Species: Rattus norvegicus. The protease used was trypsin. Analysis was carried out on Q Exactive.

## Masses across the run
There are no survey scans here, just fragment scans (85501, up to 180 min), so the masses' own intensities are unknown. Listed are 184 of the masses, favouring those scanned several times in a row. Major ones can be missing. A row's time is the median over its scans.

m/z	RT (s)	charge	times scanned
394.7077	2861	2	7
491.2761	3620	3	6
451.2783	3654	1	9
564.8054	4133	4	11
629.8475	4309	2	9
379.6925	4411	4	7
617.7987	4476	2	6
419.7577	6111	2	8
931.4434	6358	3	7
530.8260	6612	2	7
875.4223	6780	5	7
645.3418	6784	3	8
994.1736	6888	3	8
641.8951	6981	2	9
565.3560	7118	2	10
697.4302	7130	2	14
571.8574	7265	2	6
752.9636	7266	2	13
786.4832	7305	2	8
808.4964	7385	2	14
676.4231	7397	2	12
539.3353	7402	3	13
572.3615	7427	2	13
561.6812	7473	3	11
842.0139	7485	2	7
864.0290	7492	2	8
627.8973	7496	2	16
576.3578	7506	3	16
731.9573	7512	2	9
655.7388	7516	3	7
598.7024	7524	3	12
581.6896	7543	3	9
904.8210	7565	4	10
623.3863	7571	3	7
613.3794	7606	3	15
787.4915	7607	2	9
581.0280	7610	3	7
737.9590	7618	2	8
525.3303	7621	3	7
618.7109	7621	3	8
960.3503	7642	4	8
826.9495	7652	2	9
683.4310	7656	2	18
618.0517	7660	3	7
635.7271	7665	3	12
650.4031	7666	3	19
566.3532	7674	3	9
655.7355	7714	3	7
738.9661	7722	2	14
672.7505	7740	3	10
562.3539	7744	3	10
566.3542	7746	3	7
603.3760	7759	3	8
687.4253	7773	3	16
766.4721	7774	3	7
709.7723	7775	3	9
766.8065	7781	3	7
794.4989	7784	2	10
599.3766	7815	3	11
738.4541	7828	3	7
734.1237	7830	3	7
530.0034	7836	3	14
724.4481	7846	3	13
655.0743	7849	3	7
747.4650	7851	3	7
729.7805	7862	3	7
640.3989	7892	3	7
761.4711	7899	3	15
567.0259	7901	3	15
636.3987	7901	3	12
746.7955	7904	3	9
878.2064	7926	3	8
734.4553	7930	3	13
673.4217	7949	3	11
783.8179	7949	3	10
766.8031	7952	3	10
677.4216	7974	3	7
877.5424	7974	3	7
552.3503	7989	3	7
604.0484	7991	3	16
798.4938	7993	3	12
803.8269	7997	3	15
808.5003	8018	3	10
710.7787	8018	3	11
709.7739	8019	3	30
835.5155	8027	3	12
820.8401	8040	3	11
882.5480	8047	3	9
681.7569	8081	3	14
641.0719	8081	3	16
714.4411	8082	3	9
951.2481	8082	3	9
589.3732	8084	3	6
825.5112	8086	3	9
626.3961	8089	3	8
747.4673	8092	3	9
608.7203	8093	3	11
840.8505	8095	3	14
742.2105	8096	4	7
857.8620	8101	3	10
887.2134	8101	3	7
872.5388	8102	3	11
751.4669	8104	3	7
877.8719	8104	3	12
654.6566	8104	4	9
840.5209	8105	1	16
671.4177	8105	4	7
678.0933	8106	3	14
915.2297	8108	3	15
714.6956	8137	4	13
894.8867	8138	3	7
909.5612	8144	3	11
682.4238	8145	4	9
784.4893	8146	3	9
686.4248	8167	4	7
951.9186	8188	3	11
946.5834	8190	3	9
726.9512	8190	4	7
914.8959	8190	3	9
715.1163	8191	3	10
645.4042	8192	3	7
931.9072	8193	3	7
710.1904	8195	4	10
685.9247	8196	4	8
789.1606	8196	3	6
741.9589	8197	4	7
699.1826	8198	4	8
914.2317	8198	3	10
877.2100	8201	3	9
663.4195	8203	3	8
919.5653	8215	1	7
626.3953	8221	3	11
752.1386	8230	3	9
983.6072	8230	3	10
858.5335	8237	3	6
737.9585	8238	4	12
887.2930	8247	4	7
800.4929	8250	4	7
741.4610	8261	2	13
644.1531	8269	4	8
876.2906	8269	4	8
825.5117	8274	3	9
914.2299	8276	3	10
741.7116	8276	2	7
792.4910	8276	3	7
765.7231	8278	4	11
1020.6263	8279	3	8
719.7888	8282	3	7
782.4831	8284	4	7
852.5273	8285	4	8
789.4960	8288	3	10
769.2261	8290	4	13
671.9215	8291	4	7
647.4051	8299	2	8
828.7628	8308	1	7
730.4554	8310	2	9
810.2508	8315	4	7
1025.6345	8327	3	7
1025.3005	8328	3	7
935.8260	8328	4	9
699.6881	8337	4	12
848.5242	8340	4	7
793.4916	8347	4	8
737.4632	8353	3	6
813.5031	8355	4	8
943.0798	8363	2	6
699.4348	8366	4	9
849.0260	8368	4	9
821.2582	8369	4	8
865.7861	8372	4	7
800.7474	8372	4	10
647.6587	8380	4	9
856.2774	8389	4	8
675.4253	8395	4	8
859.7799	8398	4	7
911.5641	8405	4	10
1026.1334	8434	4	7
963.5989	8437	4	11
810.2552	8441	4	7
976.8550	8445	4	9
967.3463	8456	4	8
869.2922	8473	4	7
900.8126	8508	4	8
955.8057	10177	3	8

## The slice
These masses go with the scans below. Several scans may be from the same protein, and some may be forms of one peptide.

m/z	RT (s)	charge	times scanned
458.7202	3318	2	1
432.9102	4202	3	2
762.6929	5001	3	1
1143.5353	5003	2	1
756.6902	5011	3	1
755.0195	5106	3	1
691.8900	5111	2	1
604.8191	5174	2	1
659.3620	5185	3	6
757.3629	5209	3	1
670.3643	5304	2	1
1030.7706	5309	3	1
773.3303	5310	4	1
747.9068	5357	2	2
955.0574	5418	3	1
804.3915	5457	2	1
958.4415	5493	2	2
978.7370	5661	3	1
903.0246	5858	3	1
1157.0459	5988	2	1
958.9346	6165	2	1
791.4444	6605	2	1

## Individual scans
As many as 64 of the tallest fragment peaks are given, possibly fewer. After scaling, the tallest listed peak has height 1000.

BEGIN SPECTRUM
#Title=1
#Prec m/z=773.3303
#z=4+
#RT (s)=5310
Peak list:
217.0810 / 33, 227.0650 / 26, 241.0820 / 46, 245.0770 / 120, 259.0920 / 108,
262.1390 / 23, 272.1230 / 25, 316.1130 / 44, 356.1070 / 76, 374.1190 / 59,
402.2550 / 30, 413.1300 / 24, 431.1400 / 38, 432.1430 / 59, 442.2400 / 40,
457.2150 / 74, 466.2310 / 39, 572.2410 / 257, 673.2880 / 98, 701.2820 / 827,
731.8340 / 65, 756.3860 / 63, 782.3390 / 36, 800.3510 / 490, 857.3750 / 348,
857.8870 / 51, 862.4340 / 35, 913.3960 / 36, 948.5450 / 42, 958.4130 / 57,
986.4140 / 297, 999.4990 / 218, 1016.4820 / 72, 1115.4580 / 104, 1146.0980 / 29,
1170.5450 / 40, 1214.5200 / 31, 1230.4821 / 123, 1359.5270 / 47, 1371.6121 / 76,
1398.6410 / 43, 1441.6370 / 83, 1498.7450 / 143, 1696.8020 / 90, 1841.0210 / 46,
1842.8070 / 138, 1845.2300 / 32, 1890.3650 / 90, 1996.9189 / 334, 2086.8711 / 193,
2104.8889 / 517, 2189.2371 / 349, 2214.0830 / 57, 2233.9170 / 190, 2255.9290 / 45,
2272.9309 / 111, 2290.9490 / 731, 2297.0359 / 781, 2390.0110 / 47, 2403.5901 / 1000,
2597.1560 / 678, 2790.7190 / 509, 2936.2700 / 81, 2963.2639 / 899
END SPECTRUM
Ranking:
1. RGGGEDEVGEEDEEAAEAEAEAEEAERAR (90%)
From: Neurosecretory protein VGF (Vgf, P20156)
Fragment matches: 701.2820 is b7 | 2290.9490 is y21 | 2104.8889 is y19 | 800.3510 is b8 | 857.3750 is b9 | 986.4140 is b10 | 572.2410 is b6 | 2086.8711 is y19-H2O | 2233.9170 is y20 | 1842.8070 is y17-H2O | 1230.4821 is b12 | 245.0770 is int(ED) | 2272.9309 is y21-H2O | 259.0920 is int(EE) | 1115.4580 is b11 | 673.2880 is a7 | 356.1070 is int(EDE-H2O) | 457.2150 is b5 | 374.1190 is int(EDE) | 958.4130 is a10 | 2390.0110 is y22 | 1359.5270 is b13 | 241.0820 is int(EE-H2O) | 316.1130 is int(GEE) | 466.2310 is y8++ | 431.1400 is int(GEDE) | 782.3390 is b8-H2O | 217.0810 is int(ED-CO) | 402.2550 is y3 | 227.0650 is int(ED-H2O) | 272.1230 is int(EAA)

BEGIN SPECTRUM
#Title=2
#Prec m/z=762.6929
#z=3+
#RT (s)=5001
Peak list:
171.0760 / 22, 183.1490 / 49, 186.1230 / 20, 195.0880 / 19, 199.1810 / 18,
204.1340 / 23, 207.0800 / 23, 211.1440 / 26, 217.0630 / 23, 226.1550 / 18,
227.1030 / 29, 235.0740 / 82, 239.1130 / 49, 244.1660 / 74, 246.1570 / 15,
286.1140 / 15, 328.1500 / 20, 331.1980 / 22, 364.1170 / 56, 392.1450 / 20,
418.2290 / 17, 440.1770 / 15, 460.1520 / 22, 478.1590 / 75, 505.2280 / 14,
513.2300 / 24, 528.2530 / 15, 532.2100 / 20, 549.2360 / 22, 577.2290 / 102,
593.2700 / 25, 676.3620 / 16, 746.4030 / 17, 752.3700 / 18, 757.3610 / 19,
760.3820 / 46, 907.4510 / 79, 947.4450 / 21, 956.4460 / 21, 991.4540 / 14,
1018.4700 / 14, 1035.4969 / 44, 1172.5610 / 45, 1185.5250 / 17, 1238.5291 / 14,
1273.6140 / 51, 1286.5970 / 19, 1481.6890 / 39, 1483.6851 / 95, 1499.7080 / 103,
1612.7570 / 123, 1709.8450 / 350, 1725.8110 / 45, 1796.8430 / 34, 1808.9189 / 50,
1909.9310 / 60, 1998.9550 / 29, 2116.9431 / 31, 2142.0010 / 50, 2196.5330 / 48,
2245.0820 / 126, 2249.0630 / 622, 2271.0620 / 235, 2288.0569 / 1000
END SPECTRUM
Ranking:
1. M[Oxidation]SENVPLPETHQFGEGVSSPK (99%)
From: Neurosecretory protein VGF (Vgf, P20156)
Fragment matches: 1709.8450 is y16 | 1499.7080 is y14 | 577.2290 is b5 | 235.0740 is b2 | 907.4510 is y9 | 478.1590 is b4 | 244.1660 is y2 | 364.1170 is b3 | 1273.6140 is y12 | 1808.9189 is y17 | 760.3820 is y8 | 1172.5610 is y11 | 1481.6890 is y14-H2O | 593.2700 is int(PETHQ) | 513.2300 is b5-CH4SO | 217.0630 is b2-H2O | 207.0800 is a2 | 549.2360 is a5 | 460.1520 is b4-H2O | 331.1980 is y3 | 171.0760 is b2-CH4SO | 328.1500 is int(PET) | 226.1550 is y2-H2O | 418.2290 is y4

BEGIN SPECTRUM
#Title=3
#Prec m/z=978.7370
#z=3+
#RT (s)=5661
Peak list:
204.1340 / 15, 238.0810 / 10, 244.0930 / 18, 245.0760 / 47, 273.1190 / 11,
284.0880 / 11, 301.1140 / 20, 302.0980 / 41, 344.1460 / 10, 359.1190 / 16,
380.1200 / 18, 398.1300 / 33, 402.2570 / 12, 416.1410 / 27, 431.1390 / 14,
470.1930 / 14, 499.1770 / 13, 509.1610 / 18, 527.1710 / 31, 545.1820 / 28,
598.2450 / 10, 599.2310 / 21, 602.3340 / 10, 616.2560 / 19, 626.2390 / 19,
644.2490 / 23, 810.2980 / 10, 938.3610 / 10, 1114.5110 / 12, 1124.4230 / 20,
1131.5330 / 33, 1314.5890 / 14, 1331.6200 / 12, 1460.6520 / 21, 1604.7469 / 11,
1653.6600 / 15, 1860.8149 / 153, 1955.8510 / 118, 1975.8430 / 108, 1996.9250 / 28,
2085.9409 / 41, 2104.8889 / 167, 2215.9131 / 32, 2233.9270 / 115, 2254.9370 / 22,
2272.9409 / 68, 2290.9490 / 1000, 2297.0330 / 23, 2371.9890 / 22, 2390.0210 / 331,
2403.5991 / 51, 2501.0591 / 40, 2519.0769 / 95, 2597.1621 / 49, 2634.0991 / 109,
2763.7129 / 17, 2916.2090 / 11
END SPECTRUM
Relative to scan 1, the neutral mass is about 156.10 Da lighter. Shared peaks include scan 1's y3, y19, y20, y21 and y22. Shifted by that mass: scan 1's b5 to 301.1140 (b4 here), b6 to 416.1410 (b5 here), b7 to 545.1820 (b6 here), b8 to 644.2490 (b7 here).
Ranking:
1. GGGEDEVGEEDEEAAEAEAEAEEAERAR (90%)
From: Neurosecretory protein VGF (Vgf, P20156)
Fragment matches: 2290.9490 is y21 | 2390.0210 is y22 | 2104.8889 is y19 | 1860.8149 is y17 | 2233.9270 is y20 | 2634.0991 is y24 | 1975.8430 is y18 | 2519.0769 is y23 | 2272.9409 is y21-H2O | 245.0760 is int(ED) | 302.0980 is int(GED) | 2501.0591 is y23-H2O | 398.1300 is b5-H2O | 1131.5330 is y10 | 2215.9131 is y20-H2O | 527.1710 is b6-H2O | 545.1820 is b6 | 416.1410 is b5 | 644.2490 is b7 | 2371.9890 is y22-H2O | 1460.6520 is y13 | 301.1140 is b4 | 616.2560 is a7 | 626.2390 is b7-H2O | 244.0930 is int(GGE) | 359.1190 is int(GGED) | 431.1390 is int(GEDE) | 1314.5890 is y12-NH3 | 1114.5110 is y10-NH3 | 1331.6200 is y12 | 402.2570 is y3 | 284.0880 is int(GED-H2O) | 273.1190 is a4 | 602.3340 is y5 | 344.1460 is int(DEV)

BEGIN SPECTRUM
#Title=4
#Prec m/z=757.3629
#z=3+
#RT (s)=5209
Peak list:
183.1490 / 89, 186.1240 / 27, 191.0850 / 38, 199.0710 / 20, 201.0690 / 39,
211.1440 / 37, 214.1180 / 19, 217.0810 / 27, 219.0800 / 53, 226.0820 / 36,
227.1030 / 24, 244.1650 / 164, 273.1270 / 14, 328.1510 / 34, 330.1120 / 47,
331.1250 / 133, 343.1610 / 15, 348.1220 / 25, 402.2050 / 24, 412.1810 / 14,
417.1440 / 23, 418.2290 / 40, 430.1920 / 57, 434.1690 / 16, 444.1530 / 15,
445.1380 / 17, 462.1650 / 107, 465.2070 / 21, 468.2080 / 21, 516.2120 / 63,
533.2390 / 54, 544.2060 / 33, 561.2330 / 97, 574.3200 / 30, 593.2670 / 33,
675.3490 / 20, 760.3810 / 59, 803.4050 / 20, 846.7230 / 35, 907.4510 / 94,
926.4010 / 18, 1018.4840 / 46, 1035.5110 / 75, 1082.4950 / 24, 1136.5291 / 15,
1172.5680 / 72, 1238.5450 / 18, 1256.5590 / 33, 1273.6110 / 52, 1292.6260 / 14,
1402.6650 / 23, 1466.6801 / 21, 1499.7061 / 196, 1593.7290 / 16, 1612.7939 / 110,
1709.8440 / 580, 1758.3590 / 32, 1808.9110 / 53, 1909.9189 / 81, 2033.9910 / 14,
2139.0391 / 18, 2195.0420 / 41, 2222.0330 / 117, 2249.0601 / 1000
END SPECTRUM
Relative to scan 2, this peptide measures about 15.99 Da lighter. Shared peaks include that scan's y4, y8, y9, y11, y12, y14, y16 and y17. Shifted by that mass: that scan's b2 to 219.0800, b3 to 348.1220, b4 to 462.1650, b5 to 561.2330.
Ranking:
1. MSENVPLPETHQFGEGVSSPK (99%)
From: Neurosecretory protein VGF (Vgf, P20156)
Fragment matches: 1709.8440 is y16 | 1499.7061 is y14 | 244.1650 is y2 | 331.1250 is int(SEN) | 1612.7939 is y15 | 462.1650 is b4 | 561.2330 is b5 | 907.4510 is y9 | 183.1490 is int(PL-CO) | 1035.5110 is y10 | 1172.5680 is y11 | 760.3810 is y8 | 430.1920 is int(SENV) | 533.2390 is a5 | 219.0800 is b2 | 1808.9110 is y17 | 1273.6110 is y12 | 330.1120 is b3-H2O | 1018.4840 is y10-NH3 | 418.2290 is y4 | 201.0690 is b2-H2O | 191.0850 is a2 | 211.1440 is int(PL) | 328.1510 is int(PET) | 593.2670 is int(PETHQ) | 544.2060 is b5-NH3 | 574.3200 is y6 | 217.0810 is int(SE) | 186.1240 is int(NV-CO) | 348.1220 is b3 | 227.1030 is int(PE) | 1402.6650 is y13 | 465.2070 is int(PETH) | 199.0710 is int(SE-H2O) | 675.3490 is int(PLPETH) | 214.1180 is int(NV) | 2139.0391 is y20 | 445.1380 is b4-NH3 | 434.1690 is a4 | 444.1530 is b4-H2O | 343.1610 is int(ENV) | 2033.9910 is y19-H2O

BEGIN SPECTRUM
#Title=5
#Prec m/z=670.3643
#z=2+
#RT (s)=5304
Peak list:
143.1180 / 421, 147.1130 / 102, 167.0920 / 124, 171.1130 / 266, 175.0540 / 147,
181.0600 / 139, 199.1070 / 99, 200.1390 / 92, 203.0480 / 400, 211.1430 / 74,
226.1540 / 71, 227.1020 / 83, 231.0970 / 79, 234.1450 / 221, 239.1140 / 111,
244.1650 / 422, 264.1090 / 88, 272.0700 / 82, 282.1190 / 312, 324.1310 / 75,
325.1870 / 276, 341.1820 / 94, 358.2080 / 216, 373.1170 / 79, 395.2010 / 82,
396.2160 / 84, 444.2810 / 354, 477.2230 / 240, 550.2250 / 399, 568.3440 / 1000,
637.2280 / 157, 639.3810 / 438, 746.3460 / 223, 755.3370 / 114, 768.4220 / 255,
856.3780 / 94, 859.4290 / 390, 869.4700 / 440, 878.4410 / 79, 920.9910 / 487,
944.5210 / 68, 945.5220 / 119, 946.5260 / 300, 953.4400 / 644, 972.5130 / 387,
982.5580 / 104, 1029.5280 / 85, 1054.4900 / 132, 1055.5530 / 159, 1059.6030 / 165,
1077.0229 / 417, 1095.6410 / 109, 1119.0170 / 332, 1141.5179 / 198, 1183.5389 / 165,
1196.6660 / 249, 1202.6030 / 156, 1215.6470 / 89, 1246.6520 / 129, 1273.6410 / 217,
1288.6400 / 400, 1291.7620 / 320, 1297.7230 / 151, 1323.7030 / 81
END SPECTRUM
Ranking:
1. [Carbamyl]-THLGETLTPLSK (35%)
From: Neurosecretory protein VGF (Vgf, P20156), if the peptide is right
Fragment matches: 444.2810 is y4 | 282.1190 is b2 | 234.1450 is y2 | 945.5220 is y9 | 147.1130 is y1 | 264.1090 is b2-H2O | 395.2010 is b3 | 878.4410 is b8-H2O

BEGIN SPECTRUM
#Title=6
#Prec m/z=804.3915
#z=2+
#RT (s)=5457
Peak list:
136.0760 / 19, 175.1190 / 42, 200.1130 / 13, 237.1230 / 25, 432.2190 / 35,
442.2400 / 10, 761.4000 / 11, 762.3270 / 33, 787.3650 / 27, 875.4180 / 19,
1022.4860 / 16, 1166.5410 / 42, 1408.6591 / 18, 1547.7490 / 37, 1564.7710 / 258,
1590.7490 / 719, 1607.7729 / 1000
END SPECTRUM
Ranking:
1. [Carbamyl]-RLEGSFLGGSEAGER (40%)
From: Neurosecretory protein VGF (Vgf, P20156), if the peptide is right
Fragment matches: 1607.7729 is precursor | 175.1190 is y1 | 1166.5410 is y12 | 432.2190 is y4 | 762.3270 is y8 | 875.4180 is y9 | 1408.6591 is y14 | 1022.4860 is y10 | 200.1130 is b1 | 442.2400 is b3

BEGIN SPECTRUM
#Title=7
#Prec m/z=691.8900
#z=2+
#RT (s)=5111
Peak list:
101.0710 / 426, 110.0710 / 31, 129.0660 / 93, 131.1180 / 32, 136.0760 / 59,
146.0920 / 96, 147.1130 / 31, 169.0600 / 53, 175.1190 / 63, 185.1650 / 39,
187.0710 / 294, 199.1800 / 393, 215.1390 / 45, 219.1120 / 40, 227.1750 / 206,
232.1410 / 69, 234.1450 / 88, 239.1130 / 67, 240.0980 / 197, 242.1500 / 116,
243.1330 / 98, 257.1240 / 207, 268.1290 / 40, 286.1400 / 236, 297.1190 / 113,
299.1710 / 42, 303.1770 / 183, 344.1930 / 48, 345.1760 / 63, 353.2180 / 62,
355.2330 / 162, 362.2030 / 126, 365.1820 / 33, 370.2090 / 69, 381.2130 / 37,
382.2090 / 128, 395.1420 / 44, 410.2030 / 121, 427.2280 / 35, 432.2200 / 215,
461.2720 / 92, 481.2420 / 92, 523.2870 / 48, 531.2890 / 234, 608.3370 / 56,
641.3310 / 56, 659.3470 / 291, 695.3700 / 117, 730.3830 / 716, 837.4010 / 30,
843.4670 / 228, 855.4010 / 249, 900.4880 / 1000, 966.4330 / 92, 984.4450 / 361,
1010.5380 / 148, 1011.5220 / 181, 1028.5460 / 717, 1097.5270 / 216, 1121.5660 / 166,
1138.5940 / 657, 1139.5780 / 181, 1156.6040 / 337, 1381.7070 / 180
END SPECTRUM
Ranking:
1. LLQQGLAQVEAGR (99%)
From: Neurosecretory protein VGF (Vgf, P20156)
Fragment matches: 900.4880 is y9 | 1028.5460 is y10 | 730.3830 is y7 | 1138.5940 is y11-H2O | 101.0710 is imm. Q | 199.1800 is a2 | 1156.6040 is y11 | 659.3470 is y6 | 531.2890 is y5 | 843.4670 is y8 | 432.2200 is y4 | 257.1240 is int(QQ) | 227.1750 is b2 | 303.1770 is y3 | 1139.5780 is y11-NH3 | 1011.5220 is y10-NH3 | 355.2330 is b3 | 1010.5380 is y10-H2O | 242.1500 is int(LQ) | 129.0660 is int(AG) | 232.1410 is y2 | 370.2090 is int(LQQ) | 175.1190 is y1 | 641.3310 is y6-H2O | 523.2870 is b5-NH3 | 299.1710 is int(QGL) | 427.2280 is int(LQQG)
Another precursor seems to contribute: EGVIEC[Carbamidomethyl]SFVQSK/2 at m/z 691.83, with 147.1130 is y1 | 187.0710 is b2 | 234.1450 is y2 | 286.1400 is b3 | 362.2030 is y3 | 461.2720 is y4 | 608.3370 is y5 | 695.3700 is y6 | 855.4010 is y7 | 984.4450 is y8 | 1097.5270 is y9

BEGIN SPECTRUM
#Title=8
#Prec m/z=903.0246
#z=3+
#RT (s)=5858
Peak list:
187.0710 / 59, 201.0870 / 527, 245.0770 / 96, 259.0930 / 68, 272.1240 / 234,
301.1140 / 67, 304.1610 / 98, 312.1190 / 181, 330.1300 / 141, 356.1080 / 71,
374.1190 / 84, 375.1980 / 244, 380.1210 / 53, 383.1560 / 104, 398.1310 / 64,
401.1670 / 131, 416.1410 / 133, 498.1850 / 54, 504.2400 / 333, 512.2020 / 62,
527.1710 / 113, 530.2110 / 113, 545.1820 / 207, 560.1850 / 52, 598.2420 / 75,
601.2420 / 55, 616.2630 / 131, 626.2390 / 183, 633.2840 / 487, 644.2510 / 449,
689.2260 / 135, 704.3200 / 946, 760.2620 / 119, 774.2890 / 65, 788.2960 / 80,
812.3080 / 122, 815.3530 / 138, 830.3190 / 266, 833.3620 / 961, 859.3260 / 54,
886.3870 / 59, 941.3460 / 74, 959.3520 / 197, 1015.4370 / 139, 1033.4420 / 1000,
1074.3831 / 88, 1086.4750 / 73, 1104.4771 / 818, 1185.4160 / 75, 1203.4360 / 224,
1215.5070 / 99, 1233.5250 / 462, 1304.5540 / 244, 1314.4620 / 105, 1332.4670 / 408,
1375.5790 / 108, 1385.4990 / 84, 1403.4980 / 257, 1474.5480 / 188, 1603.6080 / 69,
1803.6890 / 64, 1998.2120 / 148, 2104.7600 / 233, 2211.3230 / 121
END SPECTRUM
Relative to scan 3, this peptide measures about 227.14 Da lighter. The peaks in common include scan 3's b4, b5, b6 and b7. Shifted by that mass: scan 3's y5 to 375.1980 (y3 here), y12 to 1104.4771 (y10 here), y13 to 1233.5250 (y11 here).
Ranking:
1. GGGEDEVGEEDEEAAEAEAEAEEAER (99%)
From: Neurosecretory protein VGF (Vgf, P20156)
Fragment matches: 1033.4420 is y9 | 833.3620 is y7 | 704.3200 is y6 | 1104.4771 is y10 | 201.0870 is int(EA) | 633.2840 is y5 | 1233.5250 is y11 | 644.2510 is b7 | 1332.4670 is b13 | 504.2400 is y4 | 830.3190 is b9 | 1403.4980 is b14 | 375.1980 is y3 | 1304.5540 is y12 | 272.1240 is int(EAA) | 1203.4360 is b12 | 545.1820 is b6 | 959.3520 is b10 | 1474.5480 is b15 | 626.2390 is b7-H2O | 312.1190 is int(EEA-H2O) | 330.1300 is int(EEA) | 1015.4370 is y9-H2O | 815.3530 is y7-H2O | 416.1410 is b5 | 401.1670 is int(DEVG) | 812.3080 is b9-H2O | 527.1710 is b6-H2O | 1314.4620 is b13-H2O | 1215.5070 is y11-H2O | 304.1610 is y2 | 245.0770 is int(ED) | 1074.3831 is b11 | 1385.4990 is b14-H2O | 374.1190 is int(EDE) | 1185.4160 is b12-H2O | 941.3460 is b10-H2O | 1086.4750 is y10-H2O | 356.1080 is int(EDE-H2O) | 259.0930 is int(EE) | 301.1140 is b4 | 398.1310 is b5-H2O | 886.3870 is y8-H2O | 187.0710 is int(GE)

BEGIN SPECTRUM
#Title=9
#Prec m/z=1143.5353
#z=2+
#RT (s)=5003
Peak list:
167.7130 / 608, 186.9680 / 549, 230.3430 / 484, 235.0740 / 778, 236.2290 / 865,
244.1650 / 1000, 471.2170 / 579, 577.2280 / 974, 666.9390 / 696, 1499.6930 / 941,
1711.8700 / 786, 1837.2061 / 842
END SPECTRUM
Same neutral mass as scan 2, at another charge and at about the same time. The peaks in common include scan 2's b2, b5, y2 and y14.
Ranking:
1. M[Oxidation]SENVPLPETHQFGEGVSSPK (60%)
From: Neurosecretory protein VGF (Vgf, P20156), if the peptide is right
Fragment matches: 244.1650 is y2 | 577.2280 is b5 | 1499.6930 is y14 | 235.0740 is b2

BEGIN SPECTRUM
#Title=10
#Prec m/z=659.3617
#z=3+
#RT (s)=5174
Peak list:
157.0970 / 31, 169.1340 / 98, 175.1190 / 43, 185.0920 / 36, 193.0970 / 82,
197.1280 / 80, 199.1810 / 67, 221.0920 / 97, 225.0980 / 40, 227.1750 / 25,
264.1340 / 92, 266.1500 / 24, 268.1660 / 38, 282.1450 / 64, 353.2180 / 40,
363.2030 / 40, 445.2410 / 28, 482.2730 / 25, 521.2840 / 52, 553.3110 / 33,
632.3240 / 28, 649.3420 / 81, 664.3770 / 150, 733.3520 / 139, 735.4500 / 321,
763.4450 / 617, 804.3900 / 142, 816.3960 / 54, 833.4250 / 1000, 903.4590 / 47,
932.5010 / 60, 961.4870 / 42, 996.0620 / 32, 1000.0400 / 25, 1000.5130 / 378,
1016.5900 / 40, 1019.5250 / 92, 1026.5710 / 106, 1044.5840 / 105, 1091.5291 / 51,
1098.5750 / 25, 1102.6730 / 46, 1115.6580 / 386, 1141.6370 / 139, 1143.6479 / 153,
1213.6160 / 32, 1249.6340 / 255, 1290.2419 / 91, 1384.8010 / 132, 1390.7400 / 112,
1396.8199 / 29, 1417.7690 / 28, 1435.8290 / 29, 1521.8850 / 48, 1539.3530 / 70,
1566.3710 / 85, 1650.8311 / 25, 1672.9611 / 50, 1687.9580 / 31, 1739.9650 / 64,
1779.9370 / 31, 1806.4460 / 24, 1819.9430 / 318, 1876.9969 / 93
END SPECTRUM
Ranking:
1. VPERAPLPPSVPSQFQAR (99%)
From: Neurosecretory protein VGF (Vgf, P20156)
Fragment matches: 833.4250 is y7 | 763.4450 is b7 | 1115.6580 is a11 | 735.4500 is a7 | 1143.6479 is b11 | 664.3770 is b13++ | 1026.5710 is b10-H2O | 1044.5840 is b10 | 169.1340 is a2 | 1876.9969 is y17 | 264.1340 is int(PPS-H2O) | 1019.5250 is y9 | 649.3420 is y5 | 197.1280 is b2 | 282.1450 is int(PPS) | 932.5010 is y8 | 816.3960 is y7-NH3 | 521.2840 is y4 | 175.1190 is y1 | 1016.5900 is a10 | 185.0920 is int(PS) | 553.3110 is b5 | 1213.6160 is y11 | 1779.9370 is y16 | 157.0970 is int(PS-CO) | 632.3240 is y5-NH3 | 1098.5750 is y10-H2O | 482.2730 is b4

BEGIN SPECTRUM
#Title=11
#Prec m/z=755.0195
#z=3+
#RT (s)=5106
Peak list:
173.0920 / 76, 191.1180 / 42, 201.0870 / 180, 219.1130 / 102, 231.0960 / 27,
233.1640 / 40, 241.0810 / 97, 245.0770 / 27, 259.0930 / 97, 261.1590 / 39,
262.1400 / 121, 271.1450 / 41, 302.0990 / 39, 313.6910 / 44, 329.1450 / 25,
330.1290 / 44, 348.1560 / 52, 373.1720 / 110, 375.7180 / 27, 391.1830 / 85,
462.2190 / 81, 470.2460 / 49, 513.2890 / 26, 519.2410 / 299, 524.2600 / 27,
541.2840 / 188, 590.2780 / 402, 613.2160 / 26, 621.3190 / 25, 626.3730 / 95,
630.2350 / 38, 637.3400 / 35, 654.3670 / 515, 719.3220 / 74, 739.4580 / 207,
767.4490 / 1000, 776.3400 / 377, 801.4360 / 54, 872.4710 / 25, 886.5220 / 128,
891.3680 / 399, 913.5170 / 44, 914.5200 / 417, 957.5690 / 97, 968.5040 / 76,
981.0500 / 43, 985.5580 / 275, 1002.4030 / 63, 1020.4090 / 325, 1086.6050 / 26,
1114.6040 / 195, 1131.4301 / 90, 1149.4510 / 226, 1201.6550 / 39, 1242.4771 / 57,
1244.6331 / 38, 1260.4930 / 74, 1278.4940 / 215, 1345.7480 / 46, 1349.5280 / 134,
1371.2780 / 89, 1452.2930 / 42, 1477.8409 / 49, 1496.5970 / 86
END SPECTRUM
Ranking:
1. ARQNALLFAEEEDGEAGAEDK (99%)
From: Neurosecretory protein VGF (Vgf, P20156)
Fragment matches: 767.4490 is b7 | 654.3670 is b6 | 914.5200 is b8 | 590.2780 is y6 | 891.3680 is y9 | 776.3400 is y8 | 1020.4090 is y10 | 519.2410 is y5 | 985.5580 is b9 | 1149.4510 is y11 | 1278.4940 is y12 | 739.4580 is a7 | 1114.6040 is b10 | 541.2840 is b5 | 201.0870 is int(AE) | 1349.5280 is y13 | 886.5220 is a8 | 262.1400 is y2 | 373.1720 is y3-H2O | 219.1130 is int(FA) | 241.0810 is int(EE-H2O) | 259.0930 is int(EE) | 626.3730 is a6 | 1496.5970 is y14 | 391.1830 is y3 | 462.2190 is y4 | 173.0920 is int(AE-CO) | 719.3220 is y7 | 1260.4930 is y12-H2O | 1002.4030 is y10-H2O | 348.1560 is int(FAE) | 470.2460 is b4 | 330.1290 is int(AEE) | 191.1180 is int(FA-CO) | 271.1450 is b5++ | 233.1640 is int(LF-CO) | 261.1590 is int(LF) | 302.0990 is int(EDG) | 637.3400 is b6-NH3 | 245.0770 is int(ED) | 231.0960 is int(EE-CO) | 375.7180 is b7-NH3++ | 524.2600 is b5-NH3 | 1086.6050 is a10 | 513.2890 is a5 | 329.1450 is int(EAGA)

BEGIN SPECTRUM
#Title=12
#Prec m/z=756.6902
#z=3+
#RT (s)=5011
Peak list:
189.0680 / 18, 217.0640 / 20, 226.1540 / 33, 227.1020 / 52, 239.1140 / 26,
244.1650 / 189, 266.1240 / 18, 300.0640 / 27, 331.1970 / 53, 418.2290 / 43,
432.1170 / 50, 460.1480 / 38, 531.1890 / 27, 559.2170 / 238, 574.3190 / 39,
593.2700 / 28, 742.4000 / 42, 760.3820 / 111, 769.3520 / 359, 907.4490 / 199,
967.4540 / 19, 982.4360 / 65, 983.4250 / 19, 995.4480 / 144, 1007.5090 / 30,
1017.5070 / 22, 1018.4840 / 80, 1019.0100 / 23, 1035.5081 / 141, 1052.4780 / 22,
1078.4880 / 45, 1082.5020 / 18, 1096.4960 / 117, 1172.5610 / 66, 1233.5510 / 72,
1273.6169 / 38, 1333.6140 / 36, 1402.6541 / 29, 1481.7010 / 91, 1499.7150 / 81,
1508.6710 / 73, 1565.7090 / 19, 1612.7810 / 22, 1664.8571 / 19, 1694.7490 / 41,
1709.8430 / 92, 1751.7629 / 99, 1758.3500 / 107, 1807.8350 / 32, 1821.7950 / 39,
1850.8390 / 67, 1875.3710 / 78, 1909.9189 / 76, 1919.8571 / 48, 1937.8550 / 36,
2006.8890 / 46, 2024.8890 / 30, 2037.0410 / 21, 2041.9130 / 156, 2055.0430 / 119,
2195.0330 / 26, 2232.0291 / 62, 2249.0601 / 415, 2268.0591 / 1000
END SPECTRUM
Compared with scan 2, the neutral mass is about 18.01 Da lighter. The peaks in common include scan 2's y3, y4, y8, y9, y11, y12, y14 and y16. Moved by the same mass: scan 2's b2 to 217.0640, b4 to 460.1480, b5 to 559.2170.
Ranking:
1. M[Oxidation]S[Dehydrated]ENVPLPETHQFGEGVSSPK (85%)
From: Neurosecretory protein VGF (Vgf, P20156)
Fragment matches: 2268.0591 is precursor | 769.3520 is b7 | 559.2170 is b5 | 907.4490 is y9 | 244.1650 is y2 | 995.4480 is b9 | 1035.5081 is y10 | 1096.4960 is b10 | 760.3820 is y8 | 1751.7629 is b16 | 1709.8430 is y16 | 1481.7010 is y14-H2O | 1499.7150 is y14 | 1018.4840 is y10-NH3 | 1508.6710 is b13 | 1233.5510 is b11 | 1850.8390 is b17 | 1172.5610 is y11 | 331.1970 is y3 | 227.1020 is int(PE) | 1919.8571 is b18-H2O | 2006.8890 is b19-H2O | 1078.4880 is b10-H2O | 418.2290 is y4 | 1694.7490 is b15 | 574.3190 is y6 | 460.1480 is b4 | 1273.6169 is y12 | 1937.8550 is b18 | 226.1540 is y2-H2O | 2024.8890 is b19 | 1402.6541 is y13 | 593.2700 is int(PETHQ) | 239.1140 is int(TH) | 1612.7810 is y15 | 1052.4780 is b20-H2O++ | 1017.5070 is y10-H2O | 217.0640 is b2 | 967.4540 is a9 | 1565.7090 is b14 | 189.0680 is a2 | 266.1240 is int(HQ)

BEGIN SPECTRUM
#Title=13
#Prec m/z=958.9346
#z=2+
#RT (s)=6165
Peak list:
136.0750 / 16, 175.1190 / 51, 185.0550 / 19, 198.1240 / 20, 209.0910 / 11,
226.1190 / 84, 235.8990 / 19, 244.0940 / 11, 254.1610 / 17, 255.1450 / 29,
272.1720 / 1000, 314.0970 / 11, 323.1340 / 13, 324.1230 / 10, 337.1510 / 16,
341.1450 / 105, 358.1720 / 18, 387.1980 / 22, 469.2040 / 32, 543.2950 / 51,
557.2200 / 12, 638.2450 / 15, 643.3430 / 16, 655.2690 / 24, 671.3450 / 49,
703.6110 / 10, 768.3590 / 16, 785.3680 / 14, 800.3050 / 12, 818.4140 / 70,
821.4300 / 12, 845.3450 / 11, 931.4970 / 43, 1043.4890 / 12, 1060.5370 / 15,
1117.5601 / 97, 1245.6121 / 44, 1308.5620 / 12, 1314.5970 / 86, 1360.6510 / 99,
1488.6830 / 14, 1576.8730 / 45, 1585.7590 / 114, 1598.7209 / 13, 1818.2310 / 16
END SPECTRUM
Ranking:
1. N[Deamidated]SEPQDQGELFQGVDPR (98%)
From: Neurosecretory protein VGF (Vgf, P20156)
Fragment matches: 272.1720 is y2 | 1585.7590 is y14 | 341.1450 is int(PQD) | 1360.6510 is y12 | 1117.5601 is y10 | 226.1190 is int(PQ) | 818.4140 is y7 | 175.1190 is y1 | 671.3450 is y6 | 1245.6121 is y11 | 931.4970 is y8 | 469.2040 is int(PQDQ) | 255.1450 is y2-NH3 | 655.2690 is int(PQDQGE) | 387.1980 is y3 | 198.1240 is int(PQ-CO) | 185.0550 is b2-H2O | 254.1610 is y2-H2O | 1060.5370 is y9 | 557.2200 is b5 | 800.3050 is b7 | 244.0940 is int(QD) | 314.0970 is b3-H2O

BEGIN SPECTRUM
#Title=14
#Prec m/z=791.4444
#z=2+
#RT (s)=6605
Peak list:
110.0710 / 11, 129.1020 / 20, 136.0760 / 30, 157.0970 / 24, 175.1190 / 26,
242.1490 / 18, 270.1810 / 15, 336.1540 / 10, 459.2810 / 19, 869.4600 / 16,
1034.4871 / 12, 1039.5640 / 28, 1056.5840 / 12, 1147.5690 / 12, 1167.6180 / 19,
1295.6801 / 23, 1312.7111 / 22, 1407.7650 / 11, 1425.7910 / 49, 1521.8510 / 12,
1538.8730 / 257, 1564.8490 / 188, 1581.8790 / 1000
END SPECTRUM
Ranking:
1. [Carbamyl]-LLQQGLAQVEAGRR (40%)
From: Neurosecretory protein VGF (Vgf, P20156), if the peptide is right
Fragment matches: 1581.8790 is precursor | 1425.7910 is y13 | 1039.5640 is y10-NH3 | 175.1190 is y1 | 157.0970 is b1 | 1295.6801 is y12-NH3 | 1312.7111 is y12 | 129.1020 is a1 | 1167.6180 is y11-NH3 | 459.2810 is y4 | 869.4600 is y8-NH3 | 270.1810 is b2 | 1056.5840 is y10 | 1407.7650 is b13

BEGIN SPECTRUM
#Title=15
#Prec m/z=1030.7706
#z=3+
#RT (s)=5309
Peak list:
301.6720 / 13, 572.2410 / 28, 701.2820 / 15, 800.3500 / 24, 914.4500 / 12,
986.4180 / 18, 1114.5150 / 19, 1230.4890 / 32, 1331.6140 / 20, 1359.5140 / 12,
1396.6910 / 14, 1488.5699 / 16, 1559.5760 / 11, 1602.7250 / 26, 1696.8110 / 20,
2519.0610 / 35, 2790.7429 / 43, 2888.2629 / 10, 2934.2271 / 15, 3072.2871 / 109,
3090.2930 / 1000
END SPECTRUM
The same neutral mass as scan 1, at another charge and at about the same time. Shared peaks include that scan's b6, b7, b8, b10, b12 and b13.
Ranking:
1. RGGGEDEVGEEDEEAAEAEAEAEEAERAR (90%)
From: Neurosecretory protein VGF (Vgf, P20156)
Fragment matches: 3090.2930 is precursor | 2519.0610 is y23 | 1230.4890 is b12 | 572.2410 is b6 | 1602.7250 is y15 | 800.3500 is b8 | 1331.6140 is y12 | 1114.5150 is y10-NH3 | 986.4180 is b10 | 1488.5699 is b14 | 701.2820 is b7 | 2934.2271 is y28 | 301.6720 is y5++ | 1359.5140 is b13

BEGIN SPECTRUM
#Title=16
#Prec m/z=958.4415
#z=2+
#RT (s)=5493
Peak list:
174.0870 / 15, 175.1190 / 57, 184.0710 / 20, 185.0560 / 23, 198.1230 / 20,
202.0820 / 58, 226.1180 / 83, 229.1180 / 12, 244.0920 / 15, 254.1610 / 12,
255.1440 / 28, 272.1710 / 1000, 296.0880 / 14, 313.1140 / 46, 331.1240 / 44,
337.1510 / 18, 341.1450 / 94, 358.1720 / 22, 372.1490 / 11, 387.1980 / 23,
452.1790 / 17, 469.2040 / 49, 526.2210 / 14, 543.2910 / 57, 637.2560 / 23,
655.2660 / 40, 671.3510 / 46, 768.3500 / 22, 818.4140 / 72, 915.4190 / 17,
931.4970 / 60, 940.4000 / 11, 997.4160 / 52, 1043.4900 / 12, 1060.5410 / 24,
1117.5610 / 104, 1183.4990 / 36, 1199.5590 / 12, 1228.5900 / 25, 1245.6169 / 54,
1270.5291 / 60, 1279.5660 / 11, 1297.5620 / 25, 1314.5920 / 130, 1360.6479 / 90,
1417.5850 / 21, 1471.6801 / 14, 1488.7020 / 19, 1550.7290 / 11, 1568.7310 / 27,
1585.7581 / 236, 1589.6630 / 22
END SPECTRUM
Compared with scan 13, this peptide measures about 0.99 Da lighter. Recurring here: scan 13's y6, y7, y8, y9, y10, y11, y12 and y14.
Ranking:
1. NSEPQDQGELFQGVDPR (99%)
From: Neurosecretory protein VGF (Vgf, P20156)
Fragment matches: 272.1710 is y2 | 1585.7581 is y14 | 1117.5610 is y10 | 341.1450 is int(PQD) | 1360.6479 is y12 | 226.1180 is int(PQ) | 818.4140 is y7 | 931.4970 is y8 | 202.0820 is b2 | 175.1190 is y1 | 543.2910 is y5 | 1245.6169 is y11 | 469.2040 is int(PQDQ) | 671.3510 is y6 | 313.1140 is b3-H2O | 331.1240 is b3 | 655.2660 is int(PQDQGE) | 255.1440 is y2-NH3 | 1568.7310 is y14-NH3 | 1228.5900 is y11-NH3 | 1060.5410 is y9 | 185.0560 is b2-NH3 | 387.1980 is y3 | 184.0710 is b2-H2O | 198.1230 is int(PQ-CO) | 1488.7020 is y13 | 174.0870 is a2 | 244.0920 is int(QD) | 1471.6801 is y13-NH3 | 526.2210 is int(PQDQG) | 254.1610 is y2-H2O | 372.1490 is int(QDQ)

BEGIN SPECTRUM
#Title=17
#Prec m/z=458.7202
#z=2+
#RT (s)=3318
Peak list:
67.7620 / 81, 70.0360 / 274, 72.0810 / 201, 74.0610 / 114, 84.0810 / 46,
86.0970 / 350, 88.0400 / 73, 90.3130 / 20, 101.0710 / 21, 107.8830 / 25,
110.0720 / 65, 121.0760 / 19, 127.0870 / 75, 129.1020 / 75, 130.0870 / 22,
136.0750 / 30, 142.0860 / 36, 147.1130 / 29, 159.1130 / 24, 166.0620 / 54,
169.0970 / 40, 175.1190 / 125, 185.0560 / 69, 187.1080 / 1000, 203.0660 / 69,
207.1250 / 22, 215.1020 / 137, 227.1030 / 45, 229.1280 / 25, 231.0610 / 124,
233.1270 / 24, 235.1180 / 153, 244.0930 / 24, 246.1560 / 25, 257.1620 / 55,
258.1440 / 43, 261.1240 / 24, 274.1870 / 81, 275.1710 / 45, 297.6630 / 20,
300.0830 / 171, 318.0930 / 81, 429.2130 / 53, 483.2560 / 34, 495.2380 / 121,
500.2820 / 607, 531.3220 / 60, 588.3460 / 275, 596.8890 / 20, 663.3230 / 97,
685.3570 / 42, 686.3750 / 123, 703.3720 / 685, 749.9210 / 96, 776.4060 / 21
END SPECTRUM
Ranking:
1. DDSVPEVR (99%)
From: Neurosecretory protein VGF (Vgf, P20156)
Fragment matches: 500.2820 is y4 | 72.0810 is imm. V | 300.0830 is b3-H2O | 175.1190 is y1 | 231.0610 is b2 | 318.0930 is b3 | 274.1870 is y2 | 88.0400 is a1 | 203.0660 is a2 | 257.1620 is y2-NH3 | 483.2560 is y4-NH3

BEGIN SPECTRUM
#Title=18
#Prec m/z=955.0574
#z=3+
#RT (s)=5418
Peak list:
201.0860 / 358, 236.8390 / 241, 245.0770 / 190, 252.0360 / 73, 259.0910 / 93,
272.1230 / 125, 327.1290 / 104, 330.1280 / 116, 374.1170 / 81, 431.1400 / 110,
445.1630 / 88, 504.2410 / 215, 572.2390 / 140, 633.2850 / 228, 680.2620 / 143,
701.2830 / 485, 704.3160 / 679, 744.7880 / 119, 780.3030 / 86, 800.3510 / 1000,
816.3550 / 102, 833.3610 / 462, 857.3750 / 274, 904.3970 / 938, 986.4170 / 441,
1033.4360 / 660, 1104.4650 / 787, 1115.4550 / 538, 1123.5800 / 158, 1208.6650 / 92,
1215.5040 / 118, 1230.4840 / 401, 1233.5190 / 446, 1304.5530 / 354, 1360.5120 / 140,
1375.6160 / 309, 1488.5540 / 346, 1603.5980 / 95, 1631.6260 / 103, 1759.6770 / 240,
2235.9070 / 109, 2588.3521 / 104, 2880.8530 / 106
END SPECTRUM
Relative to scan 8, the neutral mass is about 156.10 Da heavier. The peaks in common include scan 8's y4, y5, y6, y7, y9, y10, y11 and y12. Shifted by that mass: that scan's b5 to 572.2390 (b6 here), b6 to 701.2830 (b7 here), b7 to 800.3510 (b8 here), b9 to 986.4170 (b10 here), b10 to 1115.4550 (b11 here).
Ranking:
1. RGGGEDEVGEEDEEAAEAEAEAEEAER (99%)
From: Neurosecretory protein VGF (Vgf, P20156)
Fragment matches: 800.3510 is b8 | 904.3970 is y8 | 1104.4650 is y10 | 704.3160 is y6 | 1033.4360 is y9 | 1115.4550 is b11 | 701.2830 is b7 | 833.3610 is y7 | 1233.5190 is y11 | 986.4170 is b10 | 1230.4840 is b12 | 201.0860 is int(EA) | 1304.5530 is y12 | 1488.5540 is b14 | 1375.6160 is y13 | 857.3750 is b9 | 1759.6770 is b17 | 633.2850 is y5 | 504.2410 is y4 | 245.0770 is int(ED) | 680.2620 is b13++ | 572.2390 is b6 | 272.1230 is int(EAA) | 744.7880 is b14++ | 1215.5040 is y11-H2O | 330.1280 is int(EEA) | 431.1400 is int(GEDE) | 259.0910 is int(EE) | 780.3030 is b15++ | 374.1170 is int(EDE)

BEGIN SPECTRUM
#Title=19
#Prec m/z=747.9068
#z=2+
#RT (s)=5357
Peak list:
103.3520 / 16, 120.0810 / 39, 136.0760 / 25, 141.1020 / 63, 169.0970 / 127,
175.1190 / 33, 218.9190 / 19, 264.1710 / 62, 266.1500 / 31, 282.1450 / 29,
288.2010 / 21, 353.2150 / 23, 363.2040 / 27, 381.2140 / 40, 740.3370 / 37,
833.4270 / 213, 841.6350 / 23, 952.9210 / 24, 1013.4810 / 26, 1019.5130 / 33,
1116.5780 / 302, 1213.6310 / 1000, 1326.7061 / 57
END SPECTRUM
Against scan 10, the neutral mass is about 481.26 Da lighter. The peaks in common include scan 10's y1, y7 and y11.
Ranking:
1. APLPPSVPSQFQAR (90%)
From: Neurosecretory protein VGF (Vgf, P20156)
Fragment matches: 1213.6310 is y11 | 1116.5780 is y10 | 833.4270 is y7 | 169.0970 is b2 | 141.1020 is a2 | 264.1710 is b3-H2O | 1326.7061 is y12 | 381.2140 is int(PPSV) | 120.0810 is imm. F | 175.1190 is y1 | 282.1450 is int(PPS)

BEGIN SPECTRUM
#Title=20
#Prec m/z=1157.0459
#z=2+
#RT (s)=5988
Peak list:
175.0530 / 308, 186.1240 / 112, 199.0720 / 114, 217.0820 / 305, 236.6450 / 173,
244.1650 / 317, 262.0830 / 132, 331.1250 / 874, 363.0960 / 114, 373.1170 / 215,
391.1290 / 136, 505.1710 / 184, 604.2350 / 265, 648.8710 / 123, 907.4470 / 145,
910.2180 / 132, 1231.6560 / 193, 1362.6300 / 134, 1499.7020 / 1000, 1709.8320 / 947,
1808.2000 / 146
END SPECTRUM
Ranking:
1. [Carbamyl]-MSENVPLPETHQFGEGVSSPK (40%)
From: Neurosecretory protein VGF (Vgf, P20156), if the peptide is right
Fragment matches: 1499.7020 is y14 | 1709.8320 is y16 | 331.1250 is int(SEN) | 244.1650 is y2 | 175.0530 is b1 | 217.0820 is int(SE) | 604.2350 is b5 | 373.1170 is b3-H2O | 505.1710 is b4 | 907.4470 is y9 | 391.1290 is b3 | 262.0830 is b2 | 199.0720 is int(SE-H2O)

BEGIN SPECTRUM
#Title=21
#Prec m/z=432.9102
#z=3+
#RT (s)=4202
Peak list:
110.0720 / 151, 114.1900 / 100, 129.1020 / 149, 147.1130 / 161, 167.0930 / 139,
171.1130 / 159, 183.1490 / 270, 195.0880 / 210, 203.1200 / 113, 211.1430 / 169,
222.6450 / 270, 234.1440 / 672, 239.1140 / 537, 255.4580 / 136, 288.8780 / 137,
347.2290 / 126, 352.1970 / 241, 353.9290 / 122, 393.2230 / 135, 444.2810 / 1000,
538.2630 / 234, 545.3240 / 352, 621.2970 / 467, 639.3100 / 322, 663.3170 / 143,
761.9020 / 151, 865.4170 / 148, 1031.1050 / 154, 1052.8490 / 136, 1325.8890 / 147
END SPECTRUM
Ranking:
1. THLGETLTPLSK (99%)
From: Neurosecretory protein VGF (Vgf, P20156)
Fragment matches: 444.2810 is y4 | 234.1440 is y2 | 239.1140 is b2 | 621.2970 is b6-H2O | 545.3240 is y5 | 639.3100 is b6 | 183.1490 is int(PL-CO) | 222.6450 is y4++ | 352.1970 is b3 | 538.2630 is b5 | 211.1430 is int(PL) | 147.1130 is y1 | 171.1130 is int(LG) | 110.0720 is imm. H | 129.1020 is y1-H2O | 347.2290 is y3

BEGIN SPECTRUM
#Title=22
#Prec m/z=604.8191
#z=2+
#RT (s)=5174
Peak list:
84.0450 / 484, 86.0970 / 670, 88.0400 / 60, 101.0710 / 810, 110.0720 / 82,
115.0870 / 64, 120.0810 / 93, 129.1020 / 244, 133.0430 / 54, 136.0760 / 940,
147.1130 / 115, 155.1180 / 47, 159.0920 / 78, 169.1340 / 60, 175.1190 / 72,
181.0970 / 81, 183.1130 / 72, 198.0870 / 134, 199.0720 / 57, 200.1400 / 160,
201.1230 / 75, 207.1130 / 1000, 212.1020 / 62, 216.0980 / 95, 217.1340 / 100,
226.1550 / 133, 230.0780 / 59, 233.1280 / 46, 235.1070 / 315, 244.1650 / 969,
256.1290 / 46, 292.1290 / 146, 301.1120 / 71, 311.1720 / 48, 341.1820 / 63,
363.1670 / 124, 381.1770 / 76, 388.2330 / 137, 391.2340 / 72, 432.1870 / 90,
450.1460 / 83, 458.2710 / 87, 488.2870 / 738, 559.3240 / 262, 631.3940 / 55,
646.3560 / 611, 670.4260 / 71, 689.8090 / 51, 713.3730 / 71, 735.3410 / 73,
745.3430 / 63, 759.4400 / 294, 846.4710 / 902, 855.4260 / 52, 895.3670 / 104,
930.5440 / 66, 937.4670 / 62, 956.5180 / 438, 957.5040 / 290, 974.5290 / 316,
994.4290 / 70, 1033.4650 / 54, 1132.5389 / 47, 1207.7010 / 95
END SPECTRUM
Ranking:
1. AYQSLSAPFPK (99%)
From: Neurosecretory protein VGF (Vgf, P20156)
Fragment matches: 207.1130 is a2 | 244.1650 is y2 | 136.0760 is imm. Y | 846.4710 is y8 | 101.0710 is imm. Q | 488.2870 is y4 | 86.0970 is imm. L/I | 646.3560 is y6 | 84.0450 is imm. Q-NH3 | 956.5180 is y9-H2O | 974.5290 is y9 | 235.1070 is b2 | 759.4400 is y7 | 957.5040 is y9-NH3 | 559.3240 is y5 | 129.1020 is y1-H2O | 292.1290 is int(YQ) | 198.0870 is int(QS-H2O) | 226.1550 is y2-H2O | 363.1670 is b3 | 147.1130 is y1 | 216.0980 is int(QS) | 120.0810 is imm. F | 432.1870 is b4-H2O | 201.1230 is int(SL) | 391.2340 is y3 | 183.1130 is int(SL-H2O) | 256.1290 is int(SAP)

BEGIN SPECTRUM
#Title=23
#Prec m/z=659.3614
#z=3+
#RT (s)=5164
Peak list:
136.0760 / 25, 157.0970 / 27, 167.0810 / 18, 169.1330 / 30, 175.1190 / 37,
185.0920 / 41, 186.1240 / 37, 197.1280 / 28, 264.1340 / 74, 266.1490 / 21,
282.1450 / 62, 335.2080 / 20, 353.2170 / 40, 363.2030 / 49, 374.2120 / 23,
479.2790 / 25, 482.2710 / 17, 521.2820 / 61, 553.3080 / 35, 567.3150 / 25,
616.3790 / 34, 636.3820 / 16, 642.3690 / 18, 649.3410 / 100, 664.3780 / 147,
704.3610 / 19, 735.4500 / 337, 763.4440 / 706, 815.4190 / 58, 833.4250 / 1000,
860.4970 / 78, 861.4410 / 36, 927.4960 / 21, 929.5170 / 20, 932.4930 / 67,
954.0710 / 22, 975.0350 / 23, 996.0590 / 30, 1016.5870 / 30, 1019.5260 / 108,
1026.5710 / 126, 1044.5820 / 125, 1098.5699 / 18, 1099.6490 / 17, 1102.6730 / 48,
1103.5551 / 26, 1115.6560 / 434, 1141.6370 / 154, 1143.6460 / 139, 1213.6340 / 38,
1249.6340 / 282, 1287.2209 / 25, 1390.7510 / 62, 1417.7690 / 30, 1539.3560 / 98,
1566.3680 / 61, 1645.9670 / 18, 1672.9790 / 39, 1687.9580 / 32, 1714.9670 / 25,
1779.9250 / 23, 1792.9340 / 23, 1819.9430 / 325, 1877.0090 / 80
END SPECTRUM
Same precursor as scan 10 and at about the same time. The peaks in common include that scan's y1, y4, y5, y7, y8, y9, y11 and y17.
Ranking:
1. VPERAPLPPSVPSQFQAR (99%)
From: Neurosecretory protein VGF (Vgf, P20156)
Fragment matches: 833.4250 is y7 | 763.4440 is b7 | 1115.6560 is a11 | 735.4500 is a7 | 664.3780 is int(PERAPL) | 1143.6460 is b11 | 1026.5710 is b10-H2O | 1044.5820 is b10 | 1019.5260 is y9 | 649.3410 is y5 | 1877.0090 is y17 | 860.4970 is b8 | 264.1340 is int(PPS-H2O) | 932.4930 is y8 | 282.1450 is int(PPS) | 521.2820 is y4 | 815.4190 is y7-H2O | 185.0920 is int(PS) | 1213.6340 is y11 | 175.1190 is y1 | 553.3080 is b5 | 1016.5870 is a10 | 169.1330 is a2 | 197.1280 is b2 | 157.0970 is int(PS-CO) | 479.2790 is b9++ | 374.2120 is y3 | 167.0810 is int(PS-H2O) | 1098.5699 is y10-H2O | 482.2710 is b4

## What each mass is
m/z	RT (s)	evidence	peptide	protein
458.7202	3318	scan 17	DDSVPEVR	Vgf
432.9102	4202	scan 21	THLGETLTPLSK	Vgf
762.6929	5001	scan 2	M[Oxidation]SENVPLPETHQFGEGVSSPK	Vgf
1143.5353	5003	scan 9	M[Oxidation]SENVPLPETHQFGEGVSSPK (uncertain)	Vgf, if the peptide is right
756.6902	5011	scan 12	M[Oxidation]S[Dehydrated]ENVPLPETHQFGEGVSSPK	Vgf
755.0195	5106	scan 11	ARQNALLFAEEEDGEAGAEDK	Vgf
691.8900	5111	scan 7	LLQQGLAQVEAGR	Vgf
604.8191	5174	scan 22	AYQSLSAPFPK	Vgf
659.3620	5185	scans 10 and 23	VPERAPLPPSVPSQFQAR	Vgf
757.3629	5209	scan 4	MSENVPLPETHQFGEGVSSPK	Vgf
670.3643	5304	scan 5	[Carbamyl]-THLGETLTPLSK (only a guess)	Vgf, if the peptide is right
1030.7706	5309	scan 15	RGGGEDEVGEEDEEAAEAEAEAEEAERAR	Vgf
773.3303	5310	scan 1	RGGGEDEVGEEDEEAAEAEAEAEEAERAR	Vgf
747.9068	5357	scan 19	APLPPSVPSQFQAR	Vgf
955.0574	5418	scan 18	RGGGEDEVGEEDEEAAEAEAEAEEAER	Vgf
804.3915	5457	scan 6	[Carbamyl]-RLEGSFLGGSEAGER (only a guess)	Vgf, if the peptide is right
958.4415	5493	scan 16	NSEPQDQGELFQGVDPR	Vgf
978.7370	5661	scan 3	GGGEDEVGEEDEEAAEAEAEAEEAERAR	Vgf
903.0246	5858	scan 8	GGGEDEVGEEDEEAAEAEAEAEEAER	Vgf
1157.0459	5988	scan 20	[Carbamyl]-MSENVPLPETHQFGEGVSSPK (only a guess)	Vgf, if the peptide is right
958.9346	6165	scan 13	N[Deamidated]SEPQDQGELFQGVDPR	Vgf
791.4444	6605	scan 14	[Carbamyl]-LLQQGLAQVEAGRR (only a guess)	Vgf, if the peptide is right

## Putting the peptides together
- Scans 1, 2, 3, 4, 7, 8, 10, 11, 12, 13, 15, 16, 17, 18, 19, 21, 22 and 23: 13 peptides of Neurosecretory protein VGF (Vgf, P20156). These scans cover residues 54-61, 65-81, 220-281, 299-311 and 374-421 of its 617 residues. Scans 5, 6, 9, 14 and 20 may belong here too.